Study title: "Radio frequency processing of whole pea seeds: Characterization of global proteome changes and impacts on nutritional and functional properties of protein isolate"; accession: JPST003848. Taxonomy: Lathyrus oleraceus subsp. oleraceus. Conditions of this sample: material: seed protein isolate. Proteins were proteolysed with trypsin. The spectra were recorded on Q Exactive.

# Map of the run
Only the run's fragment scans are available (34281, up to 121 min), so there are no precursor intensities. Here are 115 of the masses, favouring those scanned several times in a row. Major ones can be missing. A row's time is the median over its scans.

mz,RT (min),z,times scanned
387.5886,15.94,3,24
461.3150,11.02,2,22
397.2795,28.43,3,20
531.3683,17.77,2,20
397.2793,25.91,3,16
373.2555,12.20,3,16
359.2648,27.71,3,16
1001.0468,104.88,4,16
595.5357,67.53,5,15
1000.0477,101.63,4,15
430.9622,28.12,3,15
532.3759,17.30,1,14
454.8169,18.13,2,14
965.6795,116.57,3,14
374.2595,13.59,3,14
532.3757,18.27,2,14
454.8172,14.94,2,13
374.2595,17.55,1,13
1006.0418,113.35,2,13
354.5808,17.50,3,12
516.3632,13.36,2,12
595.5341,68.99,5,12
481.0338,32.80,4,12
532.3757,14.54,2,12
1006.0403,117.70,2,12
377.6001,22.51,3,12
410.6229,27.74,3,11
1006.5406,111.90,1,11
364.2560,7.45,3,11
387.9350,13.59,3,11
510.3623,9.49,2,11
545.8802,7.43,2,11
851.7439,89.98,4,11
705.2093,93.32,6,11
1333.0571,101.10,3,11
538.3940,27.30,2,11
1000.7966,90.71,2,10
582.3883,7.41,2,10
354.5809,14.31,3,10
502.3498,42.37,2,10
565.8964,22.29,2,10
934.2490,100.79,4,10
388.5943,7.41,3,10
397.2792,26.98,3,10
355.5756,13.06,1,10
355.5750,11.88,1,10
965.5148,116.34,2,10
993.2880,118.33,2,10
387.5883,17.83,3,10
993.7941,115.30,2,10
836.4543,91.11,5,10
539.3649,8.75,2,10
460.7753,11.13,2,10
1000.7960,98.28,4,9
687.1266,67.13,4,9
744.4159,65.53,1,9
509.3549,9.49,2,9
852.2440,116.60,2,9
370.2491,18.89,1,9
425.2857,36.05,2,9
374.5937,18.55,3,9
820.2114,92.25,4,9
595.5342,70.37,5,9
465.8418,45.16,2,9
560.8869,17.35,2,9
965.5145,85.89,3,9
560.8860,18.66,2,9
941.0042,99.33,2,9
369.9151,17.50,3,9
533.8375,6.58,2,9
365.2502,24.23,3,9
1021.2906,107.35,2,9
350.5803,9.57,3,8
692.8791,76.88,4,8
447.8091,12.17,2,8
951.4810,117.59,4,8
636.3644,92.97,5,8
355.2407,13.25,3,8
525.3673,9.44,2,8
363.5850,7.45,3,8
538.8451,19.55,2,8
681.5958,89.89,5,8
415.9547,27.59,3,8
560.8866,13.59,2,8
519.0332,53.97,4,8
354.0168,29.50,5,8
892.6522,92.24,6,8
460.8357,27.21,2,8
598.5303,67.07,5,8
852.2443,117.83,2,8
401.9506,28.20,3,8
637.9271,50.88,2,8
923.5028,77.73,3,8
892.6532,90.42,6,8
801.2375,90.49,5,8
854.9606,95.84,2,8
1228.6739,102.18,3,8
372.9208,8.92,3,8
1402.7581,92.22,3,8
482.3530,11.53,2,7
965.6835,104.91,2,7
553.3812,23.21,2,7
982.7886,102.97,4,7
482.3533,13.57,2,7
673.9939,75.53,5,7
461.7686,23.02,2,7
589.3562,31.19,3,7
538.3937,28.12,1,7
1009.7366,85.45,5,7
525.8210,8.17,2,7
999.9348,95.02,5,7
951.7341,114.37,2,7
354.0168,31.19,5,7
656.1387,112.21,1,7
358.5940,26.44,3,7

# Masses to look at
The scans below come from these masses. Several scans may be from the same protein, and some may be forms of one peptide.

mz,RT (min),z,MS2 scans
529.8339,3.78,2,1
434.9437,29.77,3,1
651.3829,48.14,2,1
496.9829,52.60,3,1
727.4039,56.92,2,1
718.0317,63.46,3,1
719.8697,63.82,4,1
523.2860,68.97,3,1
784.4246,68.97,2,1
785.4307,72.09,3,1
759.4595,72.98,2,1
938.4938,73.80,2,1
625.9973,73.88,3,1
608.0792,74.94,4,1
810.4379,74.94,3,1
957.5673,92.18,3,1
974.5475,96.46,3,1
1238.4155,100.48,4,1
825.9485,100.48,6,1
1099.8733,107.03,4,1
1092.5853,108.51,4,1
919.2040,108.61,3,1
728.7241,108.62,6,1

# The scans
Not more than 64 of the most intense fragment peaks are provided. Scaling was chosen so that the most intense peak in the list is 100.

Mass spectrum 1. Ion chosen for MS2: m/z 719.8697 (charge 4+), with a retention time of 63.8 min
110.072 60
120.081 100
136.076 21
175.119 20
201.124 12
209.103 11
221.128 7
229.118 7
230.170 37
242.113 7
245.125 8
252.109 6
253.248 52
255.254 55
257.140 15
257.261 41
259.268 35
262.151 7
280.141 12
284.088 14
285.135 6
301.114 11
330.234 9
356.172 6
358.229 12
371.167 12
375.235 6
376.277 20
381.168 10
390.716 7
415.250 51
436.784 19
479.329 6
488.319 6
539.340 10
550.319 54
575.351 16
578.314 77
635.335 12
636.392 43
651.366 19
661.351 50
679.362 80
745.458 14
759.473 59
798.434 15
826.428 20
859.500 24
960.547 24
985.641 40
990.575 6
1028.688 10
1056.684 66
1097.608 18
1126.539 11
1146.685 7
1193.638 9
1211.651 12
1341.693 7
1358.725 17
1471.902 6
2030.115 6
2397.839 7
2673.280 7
Peak annotations: [(175.119, "y1 +R"), (262.151, "y2 +S"), (375.235, "y3 +I"), (488.319, "y4 +L"), (575.351, "y5 +S"), (745.458, "y7 +GL"), (859.500, "y8 +N"), (960.547, "y9 +T"), (1097.608, "y10 +H"), (1211.651, "y11 +N"), (1358.725, "y12 +F"), (358.229, "b2 +(+229.16)-GA"), (415.250, "b3 +G"), (578.314, "b4 +Y"), (679.362, "b5 +T"), (826.428, "b6 +F"), (1126.539, "b9 +GQD"), (245.125, "y2-NH3"), (1193.638, "y11-H2O"), (1341.693, "y12-NH3"), (661.351, "b5-H2O"), (330.234, "a2"), (550.319, "a4"), (651.366, "a5"), (798.434, "a6"), (201.124, "internal-LS"), (209.103, "internal-AH"), (229.118, "internal-DI"), (252.109, "internal-NH"), (257.140, "internal-HF-CO"), (280.141, "internal-AAH"), (285.135, "internal-HF"), (301.114, "internal-GQD"), (356.172, "internal-AHF"), (110.072, "Imm-H"), (120.081, "Imm-F"), (136.076, "Imm-Y"), (230.170, "whole tag")]
Candidate peptides:
1. (+229.16)-GAGYTFGQDIAAHFNHTNGLSLISR [secure, 99%]
Protein: Serine/threonine-protein phosphatase (KIW84_023429, A0A9D4YCY2)

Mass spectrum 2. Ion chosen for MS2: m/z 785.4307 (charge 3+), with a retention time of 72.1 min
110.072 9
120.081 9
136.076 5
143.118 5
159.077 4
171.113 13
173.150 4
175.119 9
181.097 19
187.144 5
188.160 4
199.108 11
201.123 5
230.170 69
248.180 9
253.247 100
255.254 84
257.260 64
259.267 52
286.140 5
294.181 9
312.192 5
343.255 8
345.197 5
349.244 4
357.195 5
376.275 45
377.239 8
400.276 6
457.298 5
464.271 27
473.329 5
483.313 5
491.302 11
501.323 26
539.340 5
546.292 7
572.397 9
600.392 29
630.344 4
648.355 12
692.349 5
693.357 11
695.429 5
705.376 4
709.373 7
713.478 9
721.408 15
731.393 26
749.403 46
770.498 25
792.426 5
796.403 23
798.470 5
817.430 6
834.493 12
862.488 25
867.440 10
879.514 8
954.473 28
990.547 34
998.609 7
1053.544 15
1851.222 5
Peak annotations: [(376.275, "y1 +K(+229.16)"), (491.302, "y2 +D"), (709.373, "y3 +W(+31.99)"), (796.403, "y4 +S"), (867.440, "y5 +A"), (954.473, "y6 +S"), (1053.544, "y7 +V"), (377.239, "b1 +(+229.16)-F"), (464.271, "b2 +S"), (648.355, "b4 +PS"), (749.403, "b5 +T"), (862.488, "b6 +L"), (990.547, "b7 +Q"), (692.349, "y3-NH3"), (630.344, "b4-H2O"), (731.393, "b5-H2O"), (349.244, "a1"), (721.408, "a5"), (834.493, "a6"), (286.140, "internal-PST"), (294.181, "internal-PTI-H2O"), (312.192, "internal-PTI"), (120.081, "Imm-F"), (230.170, "whole tag")]
Candidate peptides:
1. (+229.16)-FSPSTLQPTIVSASW(+31.99)DK(+229.16) [probable, 90%]
Protein: Guanine nucleotide-binding protein subunit beta (KIW84_070133, A0A9D4VEV3)

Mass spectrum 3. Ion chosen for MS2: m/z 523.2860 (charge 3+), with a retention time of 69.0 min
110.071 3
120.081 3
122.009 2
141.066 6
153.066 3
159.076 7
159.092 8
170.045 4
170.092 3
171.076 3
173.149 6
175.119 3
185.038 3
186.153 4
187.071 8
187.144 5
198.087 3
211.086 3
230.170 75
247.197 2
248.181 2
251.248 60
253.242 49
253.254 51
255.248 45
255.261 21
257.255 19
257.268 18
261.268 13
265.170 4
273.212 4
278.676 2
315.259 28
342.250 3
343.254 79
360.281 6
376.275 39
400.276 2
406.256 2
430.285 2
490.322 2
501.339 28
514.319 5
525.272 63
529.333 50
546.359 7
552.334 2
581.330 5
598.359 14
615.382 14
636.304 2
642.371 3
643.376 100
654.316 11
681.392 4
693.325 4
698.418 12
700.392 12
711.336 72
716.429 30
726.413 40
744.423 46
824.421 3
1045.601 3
Peak annotations: [(376.275, "y1 +K[+229.1629]"), (525.272, "y2 +C[+45.9877]"), (654.316, "y3 +E"), (711.336, "y4 +G"), (824.421, "y5 +L"), (343.254, "b1 +[+229.1629]-L"), (529.333, "b2 +W"), (643.376, "b3 +N"), (744.423, "b4 +T"), (636.304, "y3-H2O"), (693.325, "y4-H2O"), (726.413, "b4-H2O"), (315.259, "a1"), (501.339, "a2"), (615.382, "a3"), (716.429, "a4"), (159.076, "internal-GE-CO"), (187.071, "internal-GE"), (159.092, "Imm-W"), (230.170, "whole tag")]
Candidate peptides:
1. [+229.1629]-LWNTLGEC[+45.9877]K[+229.1629] [probable, 90%]
Protein: Guanine nucleotide-binding protein subunit beta (KIW84_070133, A0A9D4VEV3)

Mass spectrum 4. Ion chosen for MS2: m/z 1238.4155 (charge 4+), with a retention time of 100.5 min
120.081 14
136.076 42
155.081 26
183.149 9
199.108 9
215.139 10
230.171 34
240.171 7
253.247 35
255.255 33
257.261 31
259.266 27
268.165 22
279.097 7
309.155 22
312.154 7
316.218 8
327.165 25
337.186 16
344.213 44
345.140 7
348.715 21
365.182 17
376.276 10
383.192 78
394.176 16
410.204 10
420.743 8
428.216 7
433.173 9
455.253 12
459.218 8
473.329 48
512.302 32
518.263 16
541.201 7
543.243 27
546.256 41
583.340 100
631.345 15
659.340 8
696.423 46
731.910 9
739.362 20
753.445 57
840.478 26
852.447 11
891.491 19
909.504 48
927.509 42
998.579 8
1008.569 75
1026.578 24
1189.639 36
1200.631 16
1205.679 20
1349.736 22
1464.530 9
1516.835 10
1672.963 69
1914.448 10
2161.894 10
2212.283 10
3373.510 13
Peak annotations: [(376.276, "y1 +K[+229.1629]"), (473.329, "y2 +P"), (1205.679, "y6"), (1349.736, "y8 +GS"), (731.910, "y9(2+) +L"), (1672.963, "y11 +PI"), (344.213, "b1 +[+229.1629]-N"), (512.302, "b3 +PA"), (583.340, "b4 +A"), (696.423, "b5 +L"), (753.445, "b6 +G"), (840.478, "b7 +S"), (927.509, "b8 +S"), (1026.578, "b9 +V"), (1189.639, "b10 +Y"), (909.504, "b8-H2O"), (1008.569, "b9-H2O"), (316.218, "a1"), (998.579, "a9"), (155.081, "internal-PG"), (199.108, "internal-PT"), (215.139, "internal-LT"), (268.165, "internal-PGL"), (279.097, "internal-DY"), (309.155, "internal-PTQ-H2O"), (327.165, "internal-PTQ"), (345.140, "internal-QTD"), (383.192, "internal-PGLD"), (428.216, "internal-PTQT"), (543.243, "internal-PTQTD"), (546.256, "internal-PGLDY"), (659.340, "internal-PGLDYI"), (120.081, "Imm-F"), (136.076, "Imm-Y"), (230.171, "whole tag")]
Candidate peptides:
1. [+229.1629]-NPAALGSSVYFTAPGLDYIPTQTDLTIEIPILGSPC[+45.9877]K[+229.1629]EPK[+229.1629] [probable, 90%]
Protein: Uncharacterized protein (KIW84_051073, A0A9D5ADD6)

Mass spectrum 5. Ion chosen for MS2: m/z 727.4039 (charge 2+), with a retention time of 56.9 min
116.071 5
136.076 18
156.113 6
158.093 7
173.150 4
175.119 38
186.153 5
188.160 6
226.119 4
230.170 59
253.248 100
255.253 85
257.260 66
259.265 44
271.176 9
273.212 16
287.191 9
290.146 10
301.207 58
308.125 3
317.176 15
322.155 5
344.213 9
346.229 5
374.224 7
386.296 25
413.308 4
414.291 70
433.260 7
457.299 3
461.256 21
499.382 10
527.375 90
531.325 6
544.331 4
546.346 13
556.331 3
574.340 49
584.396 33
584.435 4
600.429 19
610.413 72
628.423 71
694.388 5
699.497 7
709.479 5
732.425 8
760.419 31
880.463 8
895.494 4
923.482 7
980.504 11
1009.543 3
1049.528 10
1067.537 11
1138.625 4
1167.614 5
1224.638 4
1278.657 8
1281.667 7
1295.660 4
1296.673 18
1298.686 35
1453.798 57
Peak annotations: [(175.119, "y1 +R"), (531.325, "y5"), (694.388, "y6 +Y"), (880.463, "y7 +W"), (1167.614, "y10 +SSI"), (287.191, "b1 +(+229.16)-G"), (374.224, "b2 +S"), (461.256, "b3 +S"), (574.340, "b4 +I"), (760.419, "b5 +W"), (923.482, "b6 +Y"), (980.504, "b7 +G"), (1067.537, "b8 +S"), (158.093, "y1-NH3"), (271.176, "y2-NH3"), (556.331, "b4-H2O"), (1049.528, "b8-H2O"), (346.229, "a2"), (433.260, "a3"), (546.346, "a4"), (732.425, "a5"), (1453.798, "p"), (136.076, "Imm-Y"), (230.170, "whole tag")]
Candidate peptides:
1. (+229.16)-GSSIWYGSVLR [secure, 99%]
Protein: Gamma carbonic anhydrase 2 (KIW84_050530, A0A9D4WJY9)

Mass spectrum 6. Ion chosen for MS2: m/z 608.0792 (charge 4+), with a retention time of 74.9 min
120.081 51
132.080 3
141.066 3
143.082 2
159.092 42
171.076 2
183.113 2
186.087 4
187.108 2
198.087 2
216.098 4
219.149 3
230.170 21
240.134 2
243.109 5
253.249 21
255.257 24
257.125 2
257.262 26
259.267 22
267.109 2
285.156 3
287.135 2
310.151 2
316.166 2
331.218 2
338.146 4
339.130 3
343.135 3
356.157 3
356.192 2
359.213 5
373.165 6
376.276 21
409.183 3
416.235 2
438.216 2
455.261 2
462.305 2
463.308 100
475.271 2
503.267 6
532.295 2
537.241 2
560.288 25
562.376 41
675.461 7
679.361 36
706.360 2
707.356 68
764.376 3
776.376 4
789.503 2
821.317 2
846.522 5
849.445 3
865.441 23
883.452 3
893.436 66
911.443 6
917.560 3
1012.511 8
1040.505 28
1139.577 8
Peak annotations: [(376.276, "y1 +K(+229.16)"), (463.308, "y2 +S"), (562.376, "y3 +V"), (675.461, "y4 +L"), (789.503, "y5 +N"), (846.522, "y6 +G"), (917.560, "y7 +A"), (359.213, "b1 +(+229.16)-E"), (416.235, "b2 +G"), (503.267, "b3 +S"), (560.288, "b4 +G"), (707.356, "b5 +F"), (893.436, "b6 +W"), (1040.505, "b7 +F"), (1139.577, "b8 +V"), (331.218, "a1"), (475.271, "a3"), (532.295, "a4"), (679.361, "a5"), (865.441, "a6"), (1012.511, "a7"), (143.082, "internal-AA"), (186.087, "internal-GGA"), (187.108, "internal-VS"), (198.087, "internal-TGG-H2O"), (216.098, "internal-TGG"), (243.109, "internal-AGN"), (257.125, "internal-GGAA"), (285.156, "internal-GNL"), (287.135, "internal-TGGA"), (356.192, "internal-AGNL"), (120.081, "Imm-F"), (159.092, "Imm-W"), (230.170, "whole tag")]
Candidate peptides:
1. (+229.16)-EGSGFWFVSTGGAAGNLVSK(+229.16) [secure, 99%]
Protein: Uncharacterized protein (KIW84_051073, A0A9D5ADD6)

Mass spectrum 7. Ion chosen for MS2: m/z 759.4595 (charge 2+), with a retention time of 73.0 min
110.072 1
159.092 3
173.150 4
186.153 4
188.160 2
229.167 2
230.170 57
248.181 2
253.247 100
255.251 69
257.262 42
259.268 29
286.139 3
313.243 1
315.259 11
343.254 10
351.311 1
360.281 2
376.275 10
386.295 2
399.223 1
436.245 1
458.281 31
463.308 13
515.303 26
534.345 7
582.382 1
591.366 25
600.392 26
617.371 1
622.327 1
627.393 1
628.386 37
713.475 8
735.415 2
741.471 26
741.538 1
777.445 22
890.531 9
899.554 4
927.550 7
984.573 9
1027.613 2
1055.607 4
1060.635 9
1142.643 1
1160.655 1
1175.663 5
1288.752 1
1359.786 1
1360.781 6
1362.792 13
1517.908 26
Peak annotations: [(376.275, "y1 +K(+229.16)"), (463.308, "y2 +S"), (534.345, "y3 +A"), (591.366, "y4 +G"), (777.445, "y5 +W"), (890.531, "y6 +L"), (1060.635, "y8 +GL"), (1175.663, "y9 +D"), (343.254, "b1 +(+229.16)-L"), (458.281, "b2 +D"), (515.303, "b3 +G"), (628.386, "b4 +L"), (741.471, "b5 +L"), (927.550, "b6 +W"), (984.573, "b7 +G"), (1055.607, "b8 +A"), (1142.643, "b9 +S"), (315.259, "a1"), (600.392, "a4"), (713.475, "a5"), (899.554, "a6"), (1027.613, "a8"), (1517.908, "p"), (286.139, "internal-DGL"), (399.223, "internal-DGLL"), (159.092, "Imm-W"), (230.170, "whole tag")]
Candidate peptides:
1. (+229.16)-LDGLLWGASK(+229.16) [secure, 99%]
Protein: Translation elongation factor EF1B beta/delta subunit guanine nucleotide exchange domain-containing protein (KIW84_040318, A0A9D4X5T2)

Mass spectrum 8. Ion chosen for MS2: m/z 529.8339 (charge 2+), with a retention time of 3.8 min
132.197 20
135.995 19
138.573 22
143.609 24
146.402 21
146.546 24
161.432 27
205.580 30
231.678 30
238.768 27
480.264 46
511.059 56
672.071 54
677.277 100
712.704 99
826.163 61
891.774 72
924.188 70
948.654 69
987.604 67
Peak annotations: nothing assigned
Candidate peptides: unidentified

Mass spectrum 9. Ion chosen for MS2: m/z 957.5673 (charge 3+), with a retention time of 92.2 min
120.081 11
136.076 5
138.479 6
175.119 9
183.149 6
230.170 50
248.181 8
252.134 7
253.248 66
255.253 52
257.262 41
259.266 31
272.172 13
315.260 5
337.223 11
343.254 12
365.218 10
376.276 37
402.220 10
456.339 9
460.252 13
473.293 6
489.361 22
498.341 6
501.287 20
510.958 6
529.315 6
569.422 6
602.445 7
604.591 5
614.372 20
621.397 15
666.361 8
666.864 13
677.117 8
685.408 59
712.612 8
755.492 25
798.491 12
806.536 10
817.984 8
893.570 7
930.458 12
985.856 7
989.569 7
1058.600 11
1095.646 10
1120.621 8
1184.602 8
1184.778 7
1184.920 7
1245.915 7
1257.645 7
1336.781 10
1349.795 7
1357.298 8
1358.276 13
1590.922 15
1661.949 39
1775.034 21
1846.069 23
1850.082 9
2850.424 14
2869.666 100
Peak annotations: [(376.276, "y1 +K(+229.16)"), (489.361, "y2 +L"), (602.445, "y3 +L"), (806.536, "y5 +GF"), (893.570, "y6 +S"), (1095.646, "y8 +AM"), (1336.781, "y11 +GAI"), (343.254, "b1 +(+229.16)-L"), (456.339, "b2 +L"), (569.422, "b3 +L"), (755.492, "b5 +AD"), (621.397, "b7(2+) +K(+229.16)E"), (1590.922, "b10 +YEG"), (1661.949, "b11 +A"), (1775.034, "b12 +I"), (1846.069, "b13 +A"), (315.260, "a1"), (2869.666, "p"), (120.081, "Imm-F"), (136.076, "Imm-Y"), (230.170, "whole tag")]
Candidate peptides:
1. (+229.16)-LLLADK(+229.16)EYEGAIAMSGFLLK(+229.16) at M+1 [secure, 99%]
Protein: DnaJ sub C member 3 (KIW84_031668, A0A9D4XVX4)

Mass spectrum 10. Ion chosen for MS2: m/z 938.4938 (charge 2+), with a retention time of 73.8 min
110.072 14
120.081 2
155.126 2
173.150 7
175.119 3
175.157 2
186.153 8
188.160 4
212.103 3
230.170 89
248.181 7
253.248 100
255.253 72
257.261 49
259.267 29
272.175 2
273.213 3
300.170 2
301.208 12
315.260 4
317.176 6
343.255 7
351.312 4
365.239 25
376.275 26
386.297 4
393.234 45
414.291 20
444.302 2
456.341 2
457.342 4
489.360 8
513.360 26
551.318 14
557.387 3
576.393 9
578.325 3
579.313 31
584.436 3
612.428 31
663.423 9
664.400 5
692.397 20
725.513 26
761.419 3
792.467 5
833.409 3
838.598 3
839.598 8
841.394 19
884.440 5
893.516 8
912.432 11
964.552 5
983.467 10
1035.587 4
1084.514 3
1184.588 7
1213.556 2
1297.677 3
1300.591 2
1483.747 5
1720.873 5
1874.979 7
Peak annotations: [(376.275, "y1 +K[+229.1629]"), (489.360, "y2 +I"), (576.393, "y3 +S"), (663.423, "y4 +S"), (792.467, "y5 +E"), (893.516, "y6 +T"), (964.552, "y7 +A"), (1035.587, "y8 +A"), (1184.588, "y9 +C[+45.9877]"), (1297.677, "y10 +L"), (1483.747, "y11 +W"), (393.234, "b1 +[+229.1629]-Y"), (579.313, "b2 +W"), (692.397, "b3 +L"), (841.394, "b4 +C[+45.9877]"), (912.432, "b5 +A"), (983.467, "b6 +A"), (1084.514, "b7 +T"), (1213.556, "b8 +E"), (1300.591, "b9 +S"), (365.239, "a1"), (551.318, "a2"), (664.400, "a3"), (884.440, "a5"), (230.170, "whole tag")]
Candidate peptides:
1. [+229.1629]-YWLC[+45.9877]AATESSIK[+229.1629] [probable, 90%]
Protein: Guanine nucleotide-binding protein subunit beta (KIW84_070133, A0A9D4VEV3)

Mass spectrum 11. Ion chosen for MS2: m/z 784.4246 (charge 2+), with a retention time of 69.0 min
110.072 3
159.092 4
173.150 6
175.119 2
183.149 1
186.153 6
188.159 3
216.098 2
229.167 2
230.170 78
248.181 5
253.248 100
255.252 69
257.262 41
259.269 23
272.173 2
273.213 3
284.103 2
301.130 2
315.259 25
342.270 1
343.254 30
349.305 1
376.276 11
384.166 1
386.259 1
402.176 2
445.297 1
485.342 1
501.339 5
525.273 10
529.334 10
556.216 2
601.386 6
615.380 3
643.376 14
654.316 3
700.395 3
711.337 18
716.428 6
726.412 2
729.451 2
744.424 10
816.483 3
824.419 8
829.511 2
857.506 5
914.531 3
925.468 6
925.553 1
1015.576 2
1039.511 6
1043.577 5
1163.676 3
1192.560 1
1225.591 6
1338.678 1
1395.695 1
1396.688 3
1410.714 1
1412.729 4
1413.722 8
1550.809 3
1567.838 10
Same neutral mass as scan 3, in a different charge state and at about the same time. Recurring here: that scan's b2, b3, b4, y1, y2, y3, y4 and y5.
Peak annotations: [(376.276, "y1 +K[+229.1629]"), (525.273, "y2 +C[+45.9877]"), (654.316, "y3 +E"), (711.337, "y4 +G"), (824.419, "y5 +L"), (925.468, "y6 +T"), (1039.511, "y7 +N"), (1225.591, "y8 +W"), (343.254, "b1 +[+229.1629]-L"), (529.334, "b2 +W"), (643.376, "b3 +N"), (744.424, "b4 +T"), (857.506, "b5 +L"), (914.531, "b6 +G"), (1043.577, "b7 +E"), (1192.560, "b8 +C[+45.9877]"), (726.412, "b4-H2O"), (315.259, "a1"), (501.339, "a2"), (615.380, "a3"), (716.428, "a4"), (829.511, "a5"), (1015.576, "a7"), (1567.838, "p"), (384.166, "internal-WNT-H2O"), (402.176, "internal-WNT"), (159.092, "Imm-W"), (230.170, "whole tag")]
Candidate peptides:
1. [+229.1629]-LWNTLGEC[+45.9877]K[+229.1629] [probable, 90%]
Protein: Guanine nucleotide-binding protein subunit beta (KIW84_070133, A0A9D4VEV3)
Probably co-isolated: (+229.16)-AIAIMSHPIPSTNDSQSVQVILPQK(+229.16) [z=4] - y3 601.386, b5 729.451, b6 816.483, b9 1163.676

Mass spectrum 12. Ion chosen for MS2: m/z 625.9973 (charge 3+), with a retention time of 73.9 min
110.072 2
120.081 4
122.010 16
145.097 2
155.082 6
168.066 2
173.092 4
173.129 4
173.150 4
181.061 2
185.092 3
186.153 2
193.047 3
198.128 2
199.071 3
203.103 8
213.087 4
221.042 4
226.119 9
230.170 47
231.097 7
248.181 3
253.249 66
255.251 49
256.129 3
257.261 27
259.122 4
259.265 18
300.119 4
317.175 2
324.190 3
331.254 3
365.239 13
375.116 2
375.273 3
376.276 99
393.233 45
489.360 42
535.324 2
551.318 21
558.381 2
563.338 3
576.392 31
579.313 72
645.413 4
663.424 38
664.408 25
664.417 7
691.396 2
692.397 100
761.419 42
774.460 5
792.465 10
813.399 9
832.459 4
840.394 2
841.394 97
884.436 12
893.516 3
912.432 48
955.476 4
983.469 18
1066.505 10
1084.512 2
The same neutral mass as scan 10, at another charge and at about the same time. Shared peaks include scan 10's b6, b7, y1, y2, y3, y4, y5 and y6.
Peak annotations: [(376.276, "y1 +K[+229.1629]"), (489.360, "y2 +I"), (576.392, "y3 +S"), (663.424, "y4 +S"), (792.465, "y5 +E"), (893.516, "y6 +T"), (393.233, "b1 +[+229.1629]-Y"), (579.313, "b2 +W"), (692.397, "b3 +L"), (841.394, "b4 +C[+45.9877]"), (912.432, "b5 +A"), (983.469, "b6 +A"), (1084.512, "b7 +T"), (558.381, "y3-H2O"), (645.413, "y4-H2O"), (774.460, "y5-H2O"), (1066.505, "b7-H2O"), (365.239, "a1"), (551.318, "a2"), (664.408, "a3"), (813.399, "a4"), (884.436, "a5"), (955.476, "a6"), (145.097, "internal-AT-CO"), (155.082, "internal-AT-H2O"), (173.092, "internal-AT"), (193.047, "internal-C[+45.9877]A-CO"), (203.103, "internal-TE-CO"), (213.087, "internal-TE-H2O"), (221.042, "internal-C[+45.9877]A"), (231.097, "internal-TE"), (230.170, "whole tag")]
Candidate peptides:
1. [+229.1629]-YWLC[+45.9877]AATESSIK[+229.1629] [probable, 90%]
Protein: Guanine nucleotide-binding protein subunit beta (KIW84_070133, A0A9D4VEV3)

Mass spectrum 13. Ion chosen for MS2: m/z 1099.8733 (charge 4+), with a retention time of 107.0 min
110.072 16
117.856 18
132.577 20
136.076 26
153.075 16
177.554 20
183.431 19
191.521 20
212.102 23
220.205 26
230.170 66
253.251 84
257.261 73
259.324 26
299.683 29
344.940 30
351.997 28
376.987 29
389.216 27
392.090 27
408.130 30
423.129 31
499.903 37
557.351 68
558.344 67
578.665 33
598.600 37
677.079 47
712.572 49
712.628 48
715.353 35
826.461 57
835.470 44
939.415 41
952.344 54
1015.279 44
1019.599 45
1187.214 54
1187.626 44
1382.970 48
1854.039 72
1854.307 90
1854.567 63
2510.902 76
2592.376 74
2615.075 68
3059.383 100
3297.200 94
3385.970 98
Peak annotations: nothing assigned
Candidate peptides: no reliable match

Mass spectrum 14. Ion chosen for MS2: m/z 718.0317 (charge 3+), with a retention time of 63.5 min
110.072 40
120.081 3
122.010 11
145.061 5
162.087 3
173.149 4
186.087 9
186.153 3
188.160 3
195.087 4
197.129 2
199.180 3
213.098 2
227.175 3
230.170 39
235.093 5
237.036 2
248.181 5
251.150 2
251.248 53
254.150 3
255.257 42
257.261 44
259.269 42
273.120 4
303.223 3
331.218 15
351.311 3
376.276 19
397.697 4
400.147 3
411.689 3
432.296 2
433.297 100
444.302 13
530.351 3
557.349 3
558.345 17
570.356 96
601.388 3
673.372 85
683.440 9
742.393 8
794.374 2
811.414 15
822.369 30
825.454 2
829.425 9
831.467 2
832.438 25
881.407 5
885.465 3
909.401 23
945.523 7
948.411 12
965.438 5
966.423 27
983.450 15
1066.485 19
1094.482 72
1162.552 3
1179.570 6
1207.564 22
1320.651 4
Peak annotations: [(376.276, "y1 +K[+229.1629]"), (433.297, "y2 +G"), (570.356, "y3 +H"), (683.440, "y4 +I"), (832.438, "y5 +C[+45.9877]"), (945.523, "y6 +I"), (331.218, "b1 +[+229.1629]-T"), (444.302, "b2 +L"), (558.345, "b3 +N"), (673.372, "b4 +D"), (822.369, "b5 +C[+45.9877]"), (909.401, "b6 +S"), (966.423, "b7 +G"), (1094.482, "b8 +Q"), (1207.564, "b9 +L"), (1320.651, "b10 +I"), (948.411, "b7-H2O"), (303.223, "a1"), (530.351, "a3"), (794.374, "a5"), (881.407, "a6"), (1066.485, "a8"), (1179.570, "a9"), (145.061, "internal-SG"), (186.087, "internal-GQ"), (195.087, "internal-HG"), (199.180, "internal-LI-CO"), (227.175, "internal-LI"), (237.036, "internal-C[+45.9877]S"), (251.150, "internal-IH"), (273.120, "internal-SGQ"), (400.147, "internal-C[+45.9877]IH"), (110.072, "Imm-H"), (230.170, "whole tag")]
Candidate peptides:
1. [+229.1629]-TLNDC[+45.9877]SGQLIC[+45.9877]IHGK[+229.1629] [probable, 90%]
Protein: Kiwellin (KIW84_057746, A0A9D5ANB6)

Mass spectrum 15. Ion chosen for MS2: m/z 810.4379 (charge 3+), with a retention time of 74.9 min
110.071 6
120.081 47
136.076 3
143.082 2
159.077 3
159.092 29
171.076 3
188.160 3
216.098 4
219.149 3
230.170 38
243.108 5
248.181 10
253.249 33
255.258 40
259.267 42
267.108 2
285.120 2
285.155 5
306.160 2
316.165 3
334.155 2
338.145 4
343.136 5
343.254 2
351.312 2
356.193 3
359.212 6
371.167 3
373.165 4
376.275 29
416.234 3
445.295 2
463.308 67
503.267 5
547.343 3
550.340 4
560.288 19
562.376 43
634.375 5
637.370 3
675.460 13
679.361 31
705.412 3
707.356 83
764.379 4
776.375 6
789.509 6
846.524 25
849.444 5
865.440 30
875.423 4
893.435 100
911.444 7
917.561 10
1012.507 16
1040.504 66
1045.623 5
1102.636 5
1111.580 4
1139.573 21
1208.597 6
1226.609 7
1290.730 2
The same neutral mass as scan 6, at another charge and at about the same time. Shared peaks include scan 6's b8, y1, y2, y3, y4, y5, y6 and y7.
Peak annotations: [(376.275, "y1 +K(+229.16)"), (463.308, "y2 +S"), (562.376, "y3 +V"), (675.460, "y4 +L"), (789.509, "y5 +N"), (846.524, "y6 +G"), (917.561, "y7 +A"), (1045.623, "y9 +GA"), (1102.636, "y10 +G"), (1290.730, "y12 +ST"), (359.212, "b1 +(+229.16)-E"), (416.234, "b2 +G"), (503.267, "b3 +S"), (560.288, "b4 +G"), (707.356, "b5 +F"), (893.435, "b6 +W"), (1040.504, "b7 +F"), (1139.573, "b8 +V"), (1226.609, "b9 +S"), (445.295, "y2-H2O"), (875.423, "b6-H2O"), (1208.597, "b9-H2O"), (679.361, "a5"), (865.440, "a6"), (1012.507, "a7"), (1111.580, "a8"), (143.082, "internal-AA"), (159.077, "internal-TG"), (216.098, "internal-TGG"), (243.108, "internal-AGN"), (285.155, "internal-GNL"), (306.160, "internal-FW-CO"), (334.155, "internal-FW"), (356.193, "internal-AGNL"), (120.081, "Imm-F"), (159.092, "Imm-W"), (230.170, "whole tag")]
Candidate peptides:
1. (+229.16)-EGSGFWFVSTGGAAGNLVSK(+229.16) [secure, 99%]
Protein: Uncharacterized protein (KIW84_051073, A0A9D5ADD6)

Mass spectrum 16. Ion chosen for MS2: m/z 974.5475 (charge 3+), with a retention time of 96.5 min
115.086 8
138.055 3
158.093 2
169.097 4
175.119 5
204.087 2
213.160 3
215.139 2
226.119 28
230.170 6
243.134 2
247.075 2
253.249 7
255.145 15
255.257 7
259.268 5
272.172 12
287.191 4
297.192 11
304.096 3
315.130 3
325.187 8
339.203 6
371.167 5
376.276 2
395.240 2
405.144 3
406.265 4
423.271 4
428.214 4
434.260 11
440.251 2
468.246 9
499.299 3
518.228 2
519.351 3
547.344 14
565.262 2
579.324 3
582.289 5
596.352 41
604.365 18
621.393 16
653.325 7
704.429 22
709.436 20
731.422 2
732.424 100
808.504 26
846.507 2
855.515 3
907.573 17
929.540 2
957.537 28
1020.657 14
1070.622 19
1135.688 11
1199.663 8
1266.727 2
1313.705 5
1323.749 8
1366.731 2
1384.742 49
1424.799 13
Peak annotations: [(175.119, "y1 +R"), (272.172, "y2 +P"), (499.299, "y5 +AGV"), (596.352, "y6 +P"), (709.436, "y7 +I"), (808.504, "y8 +V"), (907.573, "y9 +V"), (1020.657, "y10 +L"), (1135.688, "y11 +D"), (1266.727, "y12 +M"), (1323.749, "y13 +G"), (1424.799, "y14 +T"), (287.191, "b1 +(+229.16)-G"), (434.260, "b2 +F"), (547.344, "b3 +L"), (604.365, "b4 +G"), (732.424, "b5 +Q"), (957.537, "b7 +PQ"), (1070.622, "b8 +L"), (1199.663, "b9 +E"), (1313.705, "b10 +N"), (1384.742, "b11 +A"), (158.093, "y1-NH3"), (255.145, "y2-NH3"), (579.324, "y6-NH3"), (1366.731, "b11-H2O"), (406.265, "a2"), (519.351, "a3"), (704.429, "a5"), (929.540, "a7"), (169.097, "internal-PA"), (213.160, "internal-LV"), (215.139, "internal-LT"), (226.119, "internal-QP"), (243.134, "internal-LE"), (247.075, "internal-MD"), (304.096, "internal-GMD"), (315.130, "internal-ENA"), (325.187, "internal-PAGV"), (339.203, "internal-PQL"), (405.144, "internal-TGMD"), (428.214, "internal-LENA"), (468.246, "internal-PQLE"), (582.289, "internal-PQLEN"), (653.325, "internal-PQLENA"), (230.170, "whole tag")]
Candidate peptides:
1. (+229.16)-GFLGQPQLENALTGMDLVVIPAGVPR [secure, 99%]
Protein: Malate dehydrogenase (KIW84_072697, A0A9D4VM74)

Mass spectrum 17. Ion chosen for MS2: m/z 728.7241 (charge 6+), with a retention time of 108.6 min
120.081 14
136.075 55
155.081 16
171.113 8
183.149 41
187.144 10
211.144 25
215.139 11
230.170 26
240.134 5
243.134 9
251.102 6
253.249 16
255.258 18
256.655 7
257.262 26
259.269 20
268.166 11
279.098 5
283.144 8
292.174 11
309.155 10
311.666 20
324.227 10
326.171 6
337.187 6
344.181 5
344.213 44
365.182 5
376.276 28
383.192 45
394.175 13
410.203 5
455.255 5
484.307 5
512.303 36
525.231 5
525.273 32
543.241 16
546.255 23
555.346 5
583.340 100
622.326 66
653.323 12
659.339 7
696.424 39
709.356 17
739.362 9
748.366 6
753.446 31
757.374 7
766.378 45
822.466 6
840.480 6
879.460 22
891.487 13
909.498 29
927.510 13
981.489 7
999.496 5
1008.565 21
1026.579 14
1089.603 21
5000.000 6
Compared with scan 4, the neutral mass is about 583.33 Da lighter. Recurring here: scan 4's b3, b4, b5, b6, b7, b8, b9 and y1.
Peak annotations: [(376.276, "y1 +K[+229.1629]"), (525.273, "y2 +C[+45.9877]"), (622.326, "y3 +P"), (311.666, "y3(2+)"), (709.356, "y4 +S"), (766.378, "y5 +G"), (879.460, "y6 +L"), (1089.603, "y8 +PI"), (344.213, "b1 +[+229.1629]-N"), (512.303, "b3 +PA"), (583.340, "b4 +A"), (696.424, "b5 +L"), (753.446, "b6 +G"), (840.480, "b7 +S"), (927.510, "b8 +S"), (1026.579, "b9 +V"), (748.366, "y5-H2O"), (822.466, "b7-H2O"), (909.498, "b8-H2O"), (1008.565, "b9-H2O"), (484.307, "a3"), (555.346, "a4"), (155.081, "internal-PG"), (171.113, "internal-LG"), (183.149, "internal-IP-CO"), (187.144, "internal-LT-CO"), (211.144, "internal-IP"), (215.139, "internal-LT"), (240.134, "internal-PAA"), (243.134, "internal-IE"), (251.102, "internal-DY-CO"), (268.166, "internal-PGL"), (279.098, "internal-DY"), (324.227, "internal-IPI"), (326.171, "internal-TIE-H2O"), (344.181, "internal-TIE"), (383.192, "internal-PGLD"), (543.241, "internal-PTQTD"), (546.255, "internal-PGLDY"), (659.339, "internal-PGLDYI"), (120.081, "Imm-F"), (136.075, "Imm-Y"), (230.170, "whole tag")]
Candidate peptides:
1. [+229.1629]-NPAALGSSVYFTAPGLDYIPTQTDLTIEIPILGSPC[+45.9877]K[+229.1629] [probable, 90%]
Protein: Uncharacterized protein (KIW84_051073, A0A9D5ADD6)

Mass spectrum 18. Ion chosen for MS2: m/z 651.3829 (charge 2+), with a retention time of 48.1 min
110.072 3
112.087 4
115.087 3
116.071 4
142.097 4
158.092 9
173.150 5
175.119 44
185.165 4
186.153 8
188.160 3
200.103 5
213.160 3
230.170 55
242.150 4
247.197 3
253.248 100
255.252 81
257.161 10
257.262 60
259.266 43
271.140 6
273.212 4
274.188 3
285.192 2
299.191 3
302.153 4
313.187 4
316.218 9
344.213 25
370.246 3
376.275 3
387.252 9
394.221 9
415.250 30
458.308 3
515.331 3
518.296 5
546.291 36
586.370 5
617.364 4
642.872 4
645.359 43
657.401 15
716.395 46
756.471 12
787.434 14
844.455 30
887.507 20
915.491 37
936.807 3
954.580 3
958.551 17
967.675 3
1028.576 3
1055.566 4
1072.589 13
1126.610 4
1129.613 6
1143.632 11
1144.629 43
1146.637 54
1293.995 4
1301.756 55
Peak annotations: [(175.119, "y1 +R"), (274.188, "y2 +V"), (458.308, "y4 +AL"), (515.331, "y5 +G"), (586.370, "y6 +A"), (657.401, "y7 +A"), (756.471, "y8 +V"), (887.507, "y9 +M"), (958.551, "y10 +A"), (344.213, "b1 +(+229.16)-N"), (415.250, "b2 +A"), (546.291, "b3 +M"), (645.359, "b4 +V"), (716.395, "b5 +A"), (787.434, "b6 +A"), (844.455, "b7 +G"), (915.491, "b8 +A"), (1028.576, "b9 +L"), (158.092, "y1-NH3"), (257.161, "y2-NH3"), (370.246, "y3-NH3"), (316.218, "a1"), (387.252, "a2"), (518.296, "a3"), (617.364, "a4"), (642.872, "p-NH3(2+)"), (1301.756, "p"), (185.165, "internal-LV-CO"), (200.103, "internal-AAG"), (213.160, "internal-LV"), (242.150, "internal-VAA"), (271.140, "internal-AAGA"), (302.153, "internal-AMV"), (313.187, "internal-AGAL"), (112.087, "Imm-R-NH3"), (230.170, "whole tag")]
Candidate peptides:
1. (+229.16)-NAMVAAGALVR [secure, 99%]
Protein: Gamma carbonic anhydrase 2 (KIW84_050530, A0A9D4WJY9)

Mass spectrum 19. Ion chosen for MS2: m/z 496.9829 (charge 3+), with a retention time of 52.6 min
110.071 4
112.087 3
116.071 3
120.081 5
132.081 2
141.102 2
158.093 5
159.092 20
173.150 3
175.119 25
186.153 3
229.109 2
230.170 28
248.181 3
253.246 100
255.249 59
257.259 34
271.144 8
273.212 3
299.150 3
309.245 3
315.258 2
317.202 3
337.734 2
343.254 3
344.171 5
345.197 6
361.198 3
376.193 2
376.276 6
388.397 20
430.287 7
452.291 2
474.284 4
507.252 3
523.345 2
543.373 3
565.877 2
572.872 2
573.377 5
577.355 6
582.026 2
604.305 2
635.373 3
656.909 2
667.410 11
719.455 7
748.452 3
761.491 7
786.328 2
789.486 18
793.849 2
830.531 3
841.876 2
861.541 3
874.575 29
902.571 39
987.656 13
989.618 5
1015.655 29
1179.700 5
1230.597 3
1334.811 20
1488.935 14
Peak annotations: [(175.119, "y1 +R"), (361.198, "y2 +W"), (474.284, "y3 +L"), (572.872, "y7(2+)"), (345.197, "b1 +(+229.16)-D"), (789.486, "b3 +K(+229.16)S"), (902.571, "b4 +I"), (1015.655, "b5 +I"), (158.093, "y1-NH3"), (344.171, "y2-NH3"), (317.202, "a1"), (761.491, "a3"), (874.575, "a4"), (987.656, "a5"), (1488.935, "p"), (112.087, "Imm-R-NH3"), (159.092, "Imm-W"), (230.170, "whole tag")]
Candidate peptides:
1. (+229.16)-DK(+229.16)SIILWR [secure, 99%]
Protein: Guanine nucleotide-binding protein subunit beta (KIW84_070133, A0A9D4VEV3)

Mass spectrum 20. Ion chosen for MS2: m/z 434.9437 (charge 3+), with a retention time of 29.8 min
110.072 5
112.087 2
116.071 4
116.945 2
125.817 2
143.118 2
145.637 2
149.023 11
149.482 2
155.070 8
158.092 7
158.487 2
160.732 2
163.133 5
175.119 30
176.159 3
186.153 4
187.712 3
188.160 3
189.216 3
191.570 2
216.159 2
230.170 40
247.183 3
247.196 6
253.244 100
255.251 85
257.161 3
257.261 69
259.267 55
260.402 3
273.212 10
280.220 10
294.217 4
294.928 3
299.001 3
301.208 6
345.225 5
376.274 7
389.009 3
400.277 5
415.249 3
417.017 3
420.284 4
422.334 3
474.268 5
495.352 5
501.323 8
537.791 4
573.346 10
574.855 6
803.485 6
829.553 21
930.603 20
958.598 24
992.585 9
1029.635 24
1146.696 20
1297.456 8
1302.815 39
Peak annotations: [(175.119, "y1 +R"), (345.225, "y3 +AV"), (474.268, "y4 +E"), (294.217, "b1(2+) +(+229.16)-K(+229.16)"), (829.553, "b3 +LE"), (958.598, "b4 +E"), (1029.635, "b5 +A"), (158.092, "y1-NH3"), (257.161, "y2-NH3"), (930.603, "a4"), (1302.815, "p"), (112.087, "Imm-R-NH3"), (230.170, "whole tag")]
Candidate peptides:
1. (+229.16)-K(+229.16)LEEAVR [probable, 95%]
Protein: Translation elongation factor EF1B beta/delta subunit guanine nucleotide exchange domain-containing protein (KIW84_040318, A0A9D4X5T2)

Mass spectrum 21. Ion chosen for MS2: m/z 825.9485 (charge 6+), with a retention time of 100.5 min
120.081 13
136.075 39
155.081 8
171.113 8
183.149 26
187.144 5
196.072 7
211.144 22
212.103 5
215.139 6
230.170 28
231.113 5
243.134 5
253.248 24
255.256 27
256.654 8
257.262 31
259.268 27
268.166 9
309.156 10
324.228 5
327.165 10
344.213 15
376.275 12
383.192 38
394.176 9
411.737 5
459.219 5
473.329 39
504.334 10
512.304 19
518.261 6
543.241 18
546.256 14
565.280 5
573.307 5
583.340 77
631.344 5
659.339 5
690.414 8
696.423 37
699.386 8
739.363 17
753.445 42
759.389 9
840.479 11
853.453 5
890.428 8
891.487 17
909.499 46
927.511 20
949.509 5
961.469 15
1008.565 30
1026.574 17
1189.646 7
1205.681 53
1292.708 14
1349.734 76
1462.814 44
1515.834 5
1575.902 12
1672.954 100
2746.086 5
Same neutral mass as scan 4, at another charge and at about the same time. Recurring here: that scan's b8, b9, b10, y1, y2, y6, y8 and y11.
Peak annotations: [(376.275, "y1 +K[+229.1629]"), (473.329, "y2 +P"), (1205.681, "y6"), (1292.708, "y7 +S"), (1349.734, "y8 +G"), (1462.814, "y9 +L"), (1575.902, "y10 +I"), (1672.954, "y11 +P"), (344.213, "b1 +[+229.1629]-N"), (512.304, "b3 +PA"), (583.340, "b4 +A"), (696.423, "b5 +L"), (753.445, "b6 +G"), (840.479, "b7 +S"), (927.511, "b8 +S"), (1026.574, "b9 +V"), (1189.646, "b10 +Y"), (909.499, "b8-H2O"), (1008.565, "b9-H2O"), (155.081, "internal-PG"), (171.113, "internal-LG"), (183.149, "internal-IP-CO"), (187.144, "internal-LT-CO"), (211.144, "internal-IP"), (215.139, "internal-LT"), (243.134, "internal-IE"), (268.166, "internal-PGL"), (309.156, "internal-PTQ-H2O"), (324.228, "internal-IPI"), (327.165, "internal-PTQ"), (383.192, "internal-PGLD"), (543.241, "internal-PTQTD"), (546.256, "internal-PGLDY"), (659.339, "internal-PGLDYI"), (120.081, "Imm-F"), (136.075, "Imm-Y"), (230.170, "whole tag")]
Candidate peptides:
1. [+229.1629]-NPAALGSSVYFTAPGLDYIPTQTDLTIEIPILGSPC[+45.9877]K[+229.1629]EPK[+229.1629] [probable, 90%]
Protein: Uncharacterized protein (KIW84_051073, A0A9D5ADD6)

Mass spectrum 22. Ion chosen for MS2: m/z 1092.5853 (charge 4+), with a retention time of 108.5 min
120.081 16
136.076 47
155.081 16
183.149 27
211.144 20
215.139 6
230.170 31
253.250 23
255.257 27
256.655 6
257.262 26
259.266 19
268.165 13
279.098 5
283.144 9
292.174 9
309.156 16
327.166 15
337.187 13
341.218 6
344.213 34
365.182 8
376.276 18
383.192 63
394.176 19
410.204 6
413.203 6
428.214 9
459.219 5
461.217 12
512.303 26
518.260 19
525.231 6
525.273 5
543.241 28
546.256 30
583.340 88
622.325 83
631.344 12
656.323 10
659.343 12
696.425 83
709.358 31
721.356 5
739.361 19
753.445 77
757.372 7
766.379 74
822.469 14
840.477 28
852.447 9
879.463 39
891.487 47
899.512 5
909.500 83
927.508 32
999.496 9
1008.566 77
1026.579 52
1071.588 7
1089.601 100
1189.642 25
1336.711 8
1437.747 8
The same neutral mass as scan 17, at another charge and at about the same time. The peaks in common include scan 17's b9, y1, y2, y3, y4, y5, y6 and y8.
Peak annotations: [(376.276, "y1 +K[+229.1629]"), (525.273, "y2 +C[+45.9877]"), (622.325, "y3 +P"), (709.358, "y4 +S"), (766.379, "y5 +G"), (879.463, "y6 +L"), (1089.601, "y8 +PI"), (344.213, "b1 +[+229.1629]-N"), (512.303, "b3 +PA"), (583.340, "b4 +A"), (696.425, "b5 +L"), (753.445, "b6 +G"), (840.477, "b7 +S"), (927.508, "b8 +S"), (1026.579, "b9 +V"), (1189.642, "b10 +Y"), (1336.711, "b11 +F"), (1437.747, "b12 +T"), (1071.588, "y8-H2O"), (822.469, "b7-H2O"), (909.500, "b8-H2O"), (1008.566, "b9-H2O"), (899.512, "a8"), (155.081, "internal-PG"), (183.149, "internal-IP-CO"), (211.144, "internal-IP"), (215.139, "internal-LT"), (268.165, "internal-PGL"), (279.098, "internal-DY"), (309.156, "internal-PTQ-H2O"), (327.166, "internal-PTQ"), (383.192, "internal-PGLD"), (410.204, "internal-VYF"), (428.214, "internal-PTQT"), (543.241, "internal-PTQTD"), (546.256, "internal-PGLDY"), (656.323, "internal-PTQTDL"), (659.343, "internal-PGLDYI"), (120.081, "Imm-F"), (136.076, "Imm-Y"), (230.170, "whole tag")]
Candidate peptides:
1. [+229.1629]-NPAALGSSVYFTAPGLDYIPTQTDLTIEIPILGSPC[+45.9877]K[+229.1629] [probable, 90%]
Protein: Uncharacterized protein (KIW84_051073, A0A9D5ADD6)

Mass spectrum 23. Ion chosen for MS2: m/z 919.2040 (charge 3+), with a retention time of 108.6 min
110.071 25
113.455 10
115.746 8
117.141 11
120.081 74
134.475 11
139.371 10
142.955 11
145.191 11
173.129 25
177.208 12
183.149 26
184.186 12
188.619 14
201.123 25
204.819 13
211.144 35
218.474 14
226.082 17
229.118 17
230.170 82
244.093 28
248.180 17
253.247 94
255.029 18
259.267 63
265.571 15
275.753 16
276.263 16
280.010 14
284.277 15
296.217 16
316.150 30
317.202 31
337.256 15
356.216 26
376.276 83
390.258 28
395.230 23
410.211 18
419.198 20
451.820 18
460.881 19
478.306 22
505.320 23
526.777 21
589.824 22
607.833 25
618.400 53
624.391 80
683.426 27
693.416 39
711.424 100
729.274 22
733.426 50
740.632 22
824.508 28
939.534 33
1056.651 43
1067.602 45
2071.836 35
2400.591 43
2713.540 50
Peak annotations: [(376.276, "y1 +K(+229.16)"), (505.320, "y2 +E"), (618.400, "y3 +L"), (733.426, "y4 +D"), (1056.651, "y7 +PLL"), (317.202, "b1 +(+229.16)-S"), (624.391, "b4 +PPL"), (711.424, "b5 +S"), (824.508, "b6 +L"), (939.534, "b7 +D"), (1067.602, "b8 +Q"), (693.416, "b5-H2O"), (683.426, "a5"), (316.150, "internal-SLD"), (395.230, "internal-PPLS"), (120.081, "Imm-F"), (230.170, "whole tag")]
Candidate peptides:
1. (+229.16)-SPPLSLDQFISITAPLLDLEK(+229.16) [secure, 99%]
Protein: DNA helicase (KIW84_032449, A0A9D5B1P7)

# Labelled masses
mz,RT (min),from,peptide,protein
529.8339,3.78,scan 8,unknown,-
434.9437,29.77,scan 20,(+229.16)-K(+229.16)LEEAVR,Translation elongation factor EF1B beta/delta subunit guanine nucleotide exchange domain-containing protein (A0A9D4X5T2)
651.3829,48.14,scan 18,(+229.16)-NAMVAAGALVR,Gamma carbonic anhydrase 2 (A0A9D4WJY9)
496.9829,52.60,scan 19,(+229.16)-DK(+229.16)SIILWR,Guanine nucleotide-binding protein subunit beta (A0A9D4VEV3)
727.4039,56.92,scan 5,(+229.16)-GSSIWYGSVLR,Gamma carbonic anhydrase 2 (A0A9D4WJY9)
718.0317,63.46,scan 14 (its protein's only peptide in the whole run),[+229.1629]-TLNDC[+45.9877]SGQLIC[+45.9877]IHGK[+229.1629],Kiwellin (A0A9D5ANB6) (rests on one peptide)
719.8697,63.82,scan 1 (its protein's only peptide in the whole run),(+229.16)-GAGYTFGQDIAAHFNHTNGLSLISR,Serine/threonine-protein phosphatase (A0A9D4YCY2) (rests on one peptide)
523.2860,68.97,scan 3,[+229.1629]-LWNTLGEC[+45.9877]K[+229.1629],Guanine nucleotide-binding protein subunit beta (A0A9D4VEV3)
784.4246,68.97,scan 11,[+229.1629]-LWNTLGEC[+45.9877]K[+229.1629],Guanine nucleotide-binding protein subunit beta (A0A9D4VEV3)
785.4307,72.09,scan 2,(+229.16)-FSPSTLQPTIVSASW(+31.99)DK(+229.16),Guanine nucleotide-binding protein subunit beta (A0A9D4VEV3)
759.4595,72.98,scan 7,(+229.16)-LDGLLWGASK(+229.16),Translation elongation factor EF1B beta/delta subunit guanine nucleotide exchange domain-containing protein (A0A9D4X5T2)
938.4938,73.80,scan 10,[+229.1629]-YWLC[+45.9877]AATESSIK[+229.1629],Guanine nucleotide-binding protein subunit beta (A0A9D4VEV3)
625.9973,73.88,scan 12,[+229.1629]-YWLC[+45.9877]AATESSIK[+229.1629],Guanine nucleotide-binding protein subunit beta (A0A9D4VEV3)
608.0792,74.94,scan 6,(+229.16)-EGSGFWFVSTGGAAGNLVSK(+229.16),Uncharacterized protein (A0A9D5ADD6)
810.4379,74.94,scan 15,(+229.16)-EGSGFWFVSTGGAAGNLVSK(+229.16),Uncharacterized protein (A0A9D5ADD6)
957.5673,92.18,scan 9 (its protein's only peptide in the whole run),(+229.16)-LLLADK(+229.16)EYEGAIAMSGFLLK(+229.16) at M+1,DnaJ sub C member 3 (A0A9D4XVX4) (rests on one peptide)
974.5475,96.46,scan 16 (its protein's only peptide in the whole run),(+229.16)-GFLGQPQLENALTGMDLVVIPAGVPR,Malate dehydrogenase (A0A9D4VM74) (rests on one peptide)
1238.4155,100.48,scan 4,[+229.1629]-NPAALGSSVYFTAPGLDYIPTQTDLTIEIPILGSPC[+45.9877]K[+229.1629]EPK[+229.1629],Uncharacterized protein (A0A9D5ADD6)
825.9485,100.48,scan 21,[+229.1629]-NPAALGSSVYFTAPGLDYIPTQTDLTIEIPILGSPC[+45.9877]K[+229.1629]EPK[+229.1629],Uncharacterized protein (A0A9D5ADD6)
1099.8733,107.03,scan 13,unknown,-
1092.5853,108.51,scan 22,[+229.1629]-NPAALGSSVYFTAPGLDYIPTQTDLTIEIPILGSPC[+45.9877]K[+229.1629],Uncharacterized protein (A0A9D5ADD6)
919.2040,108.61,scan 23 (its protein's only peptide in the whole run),(+229.16)-SPPLSLDQFISITAPLLDLEK(+229.16),DNA helicase (A0A9D5B1P7) (rests on one peptide)
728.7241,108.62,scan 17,[+229.1629]-NPAALGSSVYFTAPGLDYIPTQTDLTIEIPILGSPC[+45.9877]K[+229.1629],Uncharacterized protein (A0A9D5ADD6)

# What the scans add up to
- Scans 2, 3, 10, 11, 12 and 19: 4 peptides of Guanine nucleotide-binding protein subunit beta (KIW84_070133, A0A9D4VEV3). These scans cover residues 37-44, 131-139, 157-173 and 247-258 of its 324 residues.
- Scans 4, 6, 15, 17, 21 and 22: 3 peptides of Uncharacterized protein (KIW84_051073, A0A9D5ADD6). These scans cover residues 73-112 and 119-138 of its 208 residues.
- Scans 5 and 18: 2 peptides of Gamma carbonic anhydrase 2 (KIW84_050530, A0A9D4WJY9). These scans cover residues 76-86 and 160-170 of its 273 residues.
- Scans 7 and 20: 2 peptides of Translation elongation factor EF1B beta/delta subunit guanine nucleotide exchange domain-containing protein (KIW84_040318, A0A9D4X5T2). These scans cover residues 160-166 and 170-179 of its 233 residues.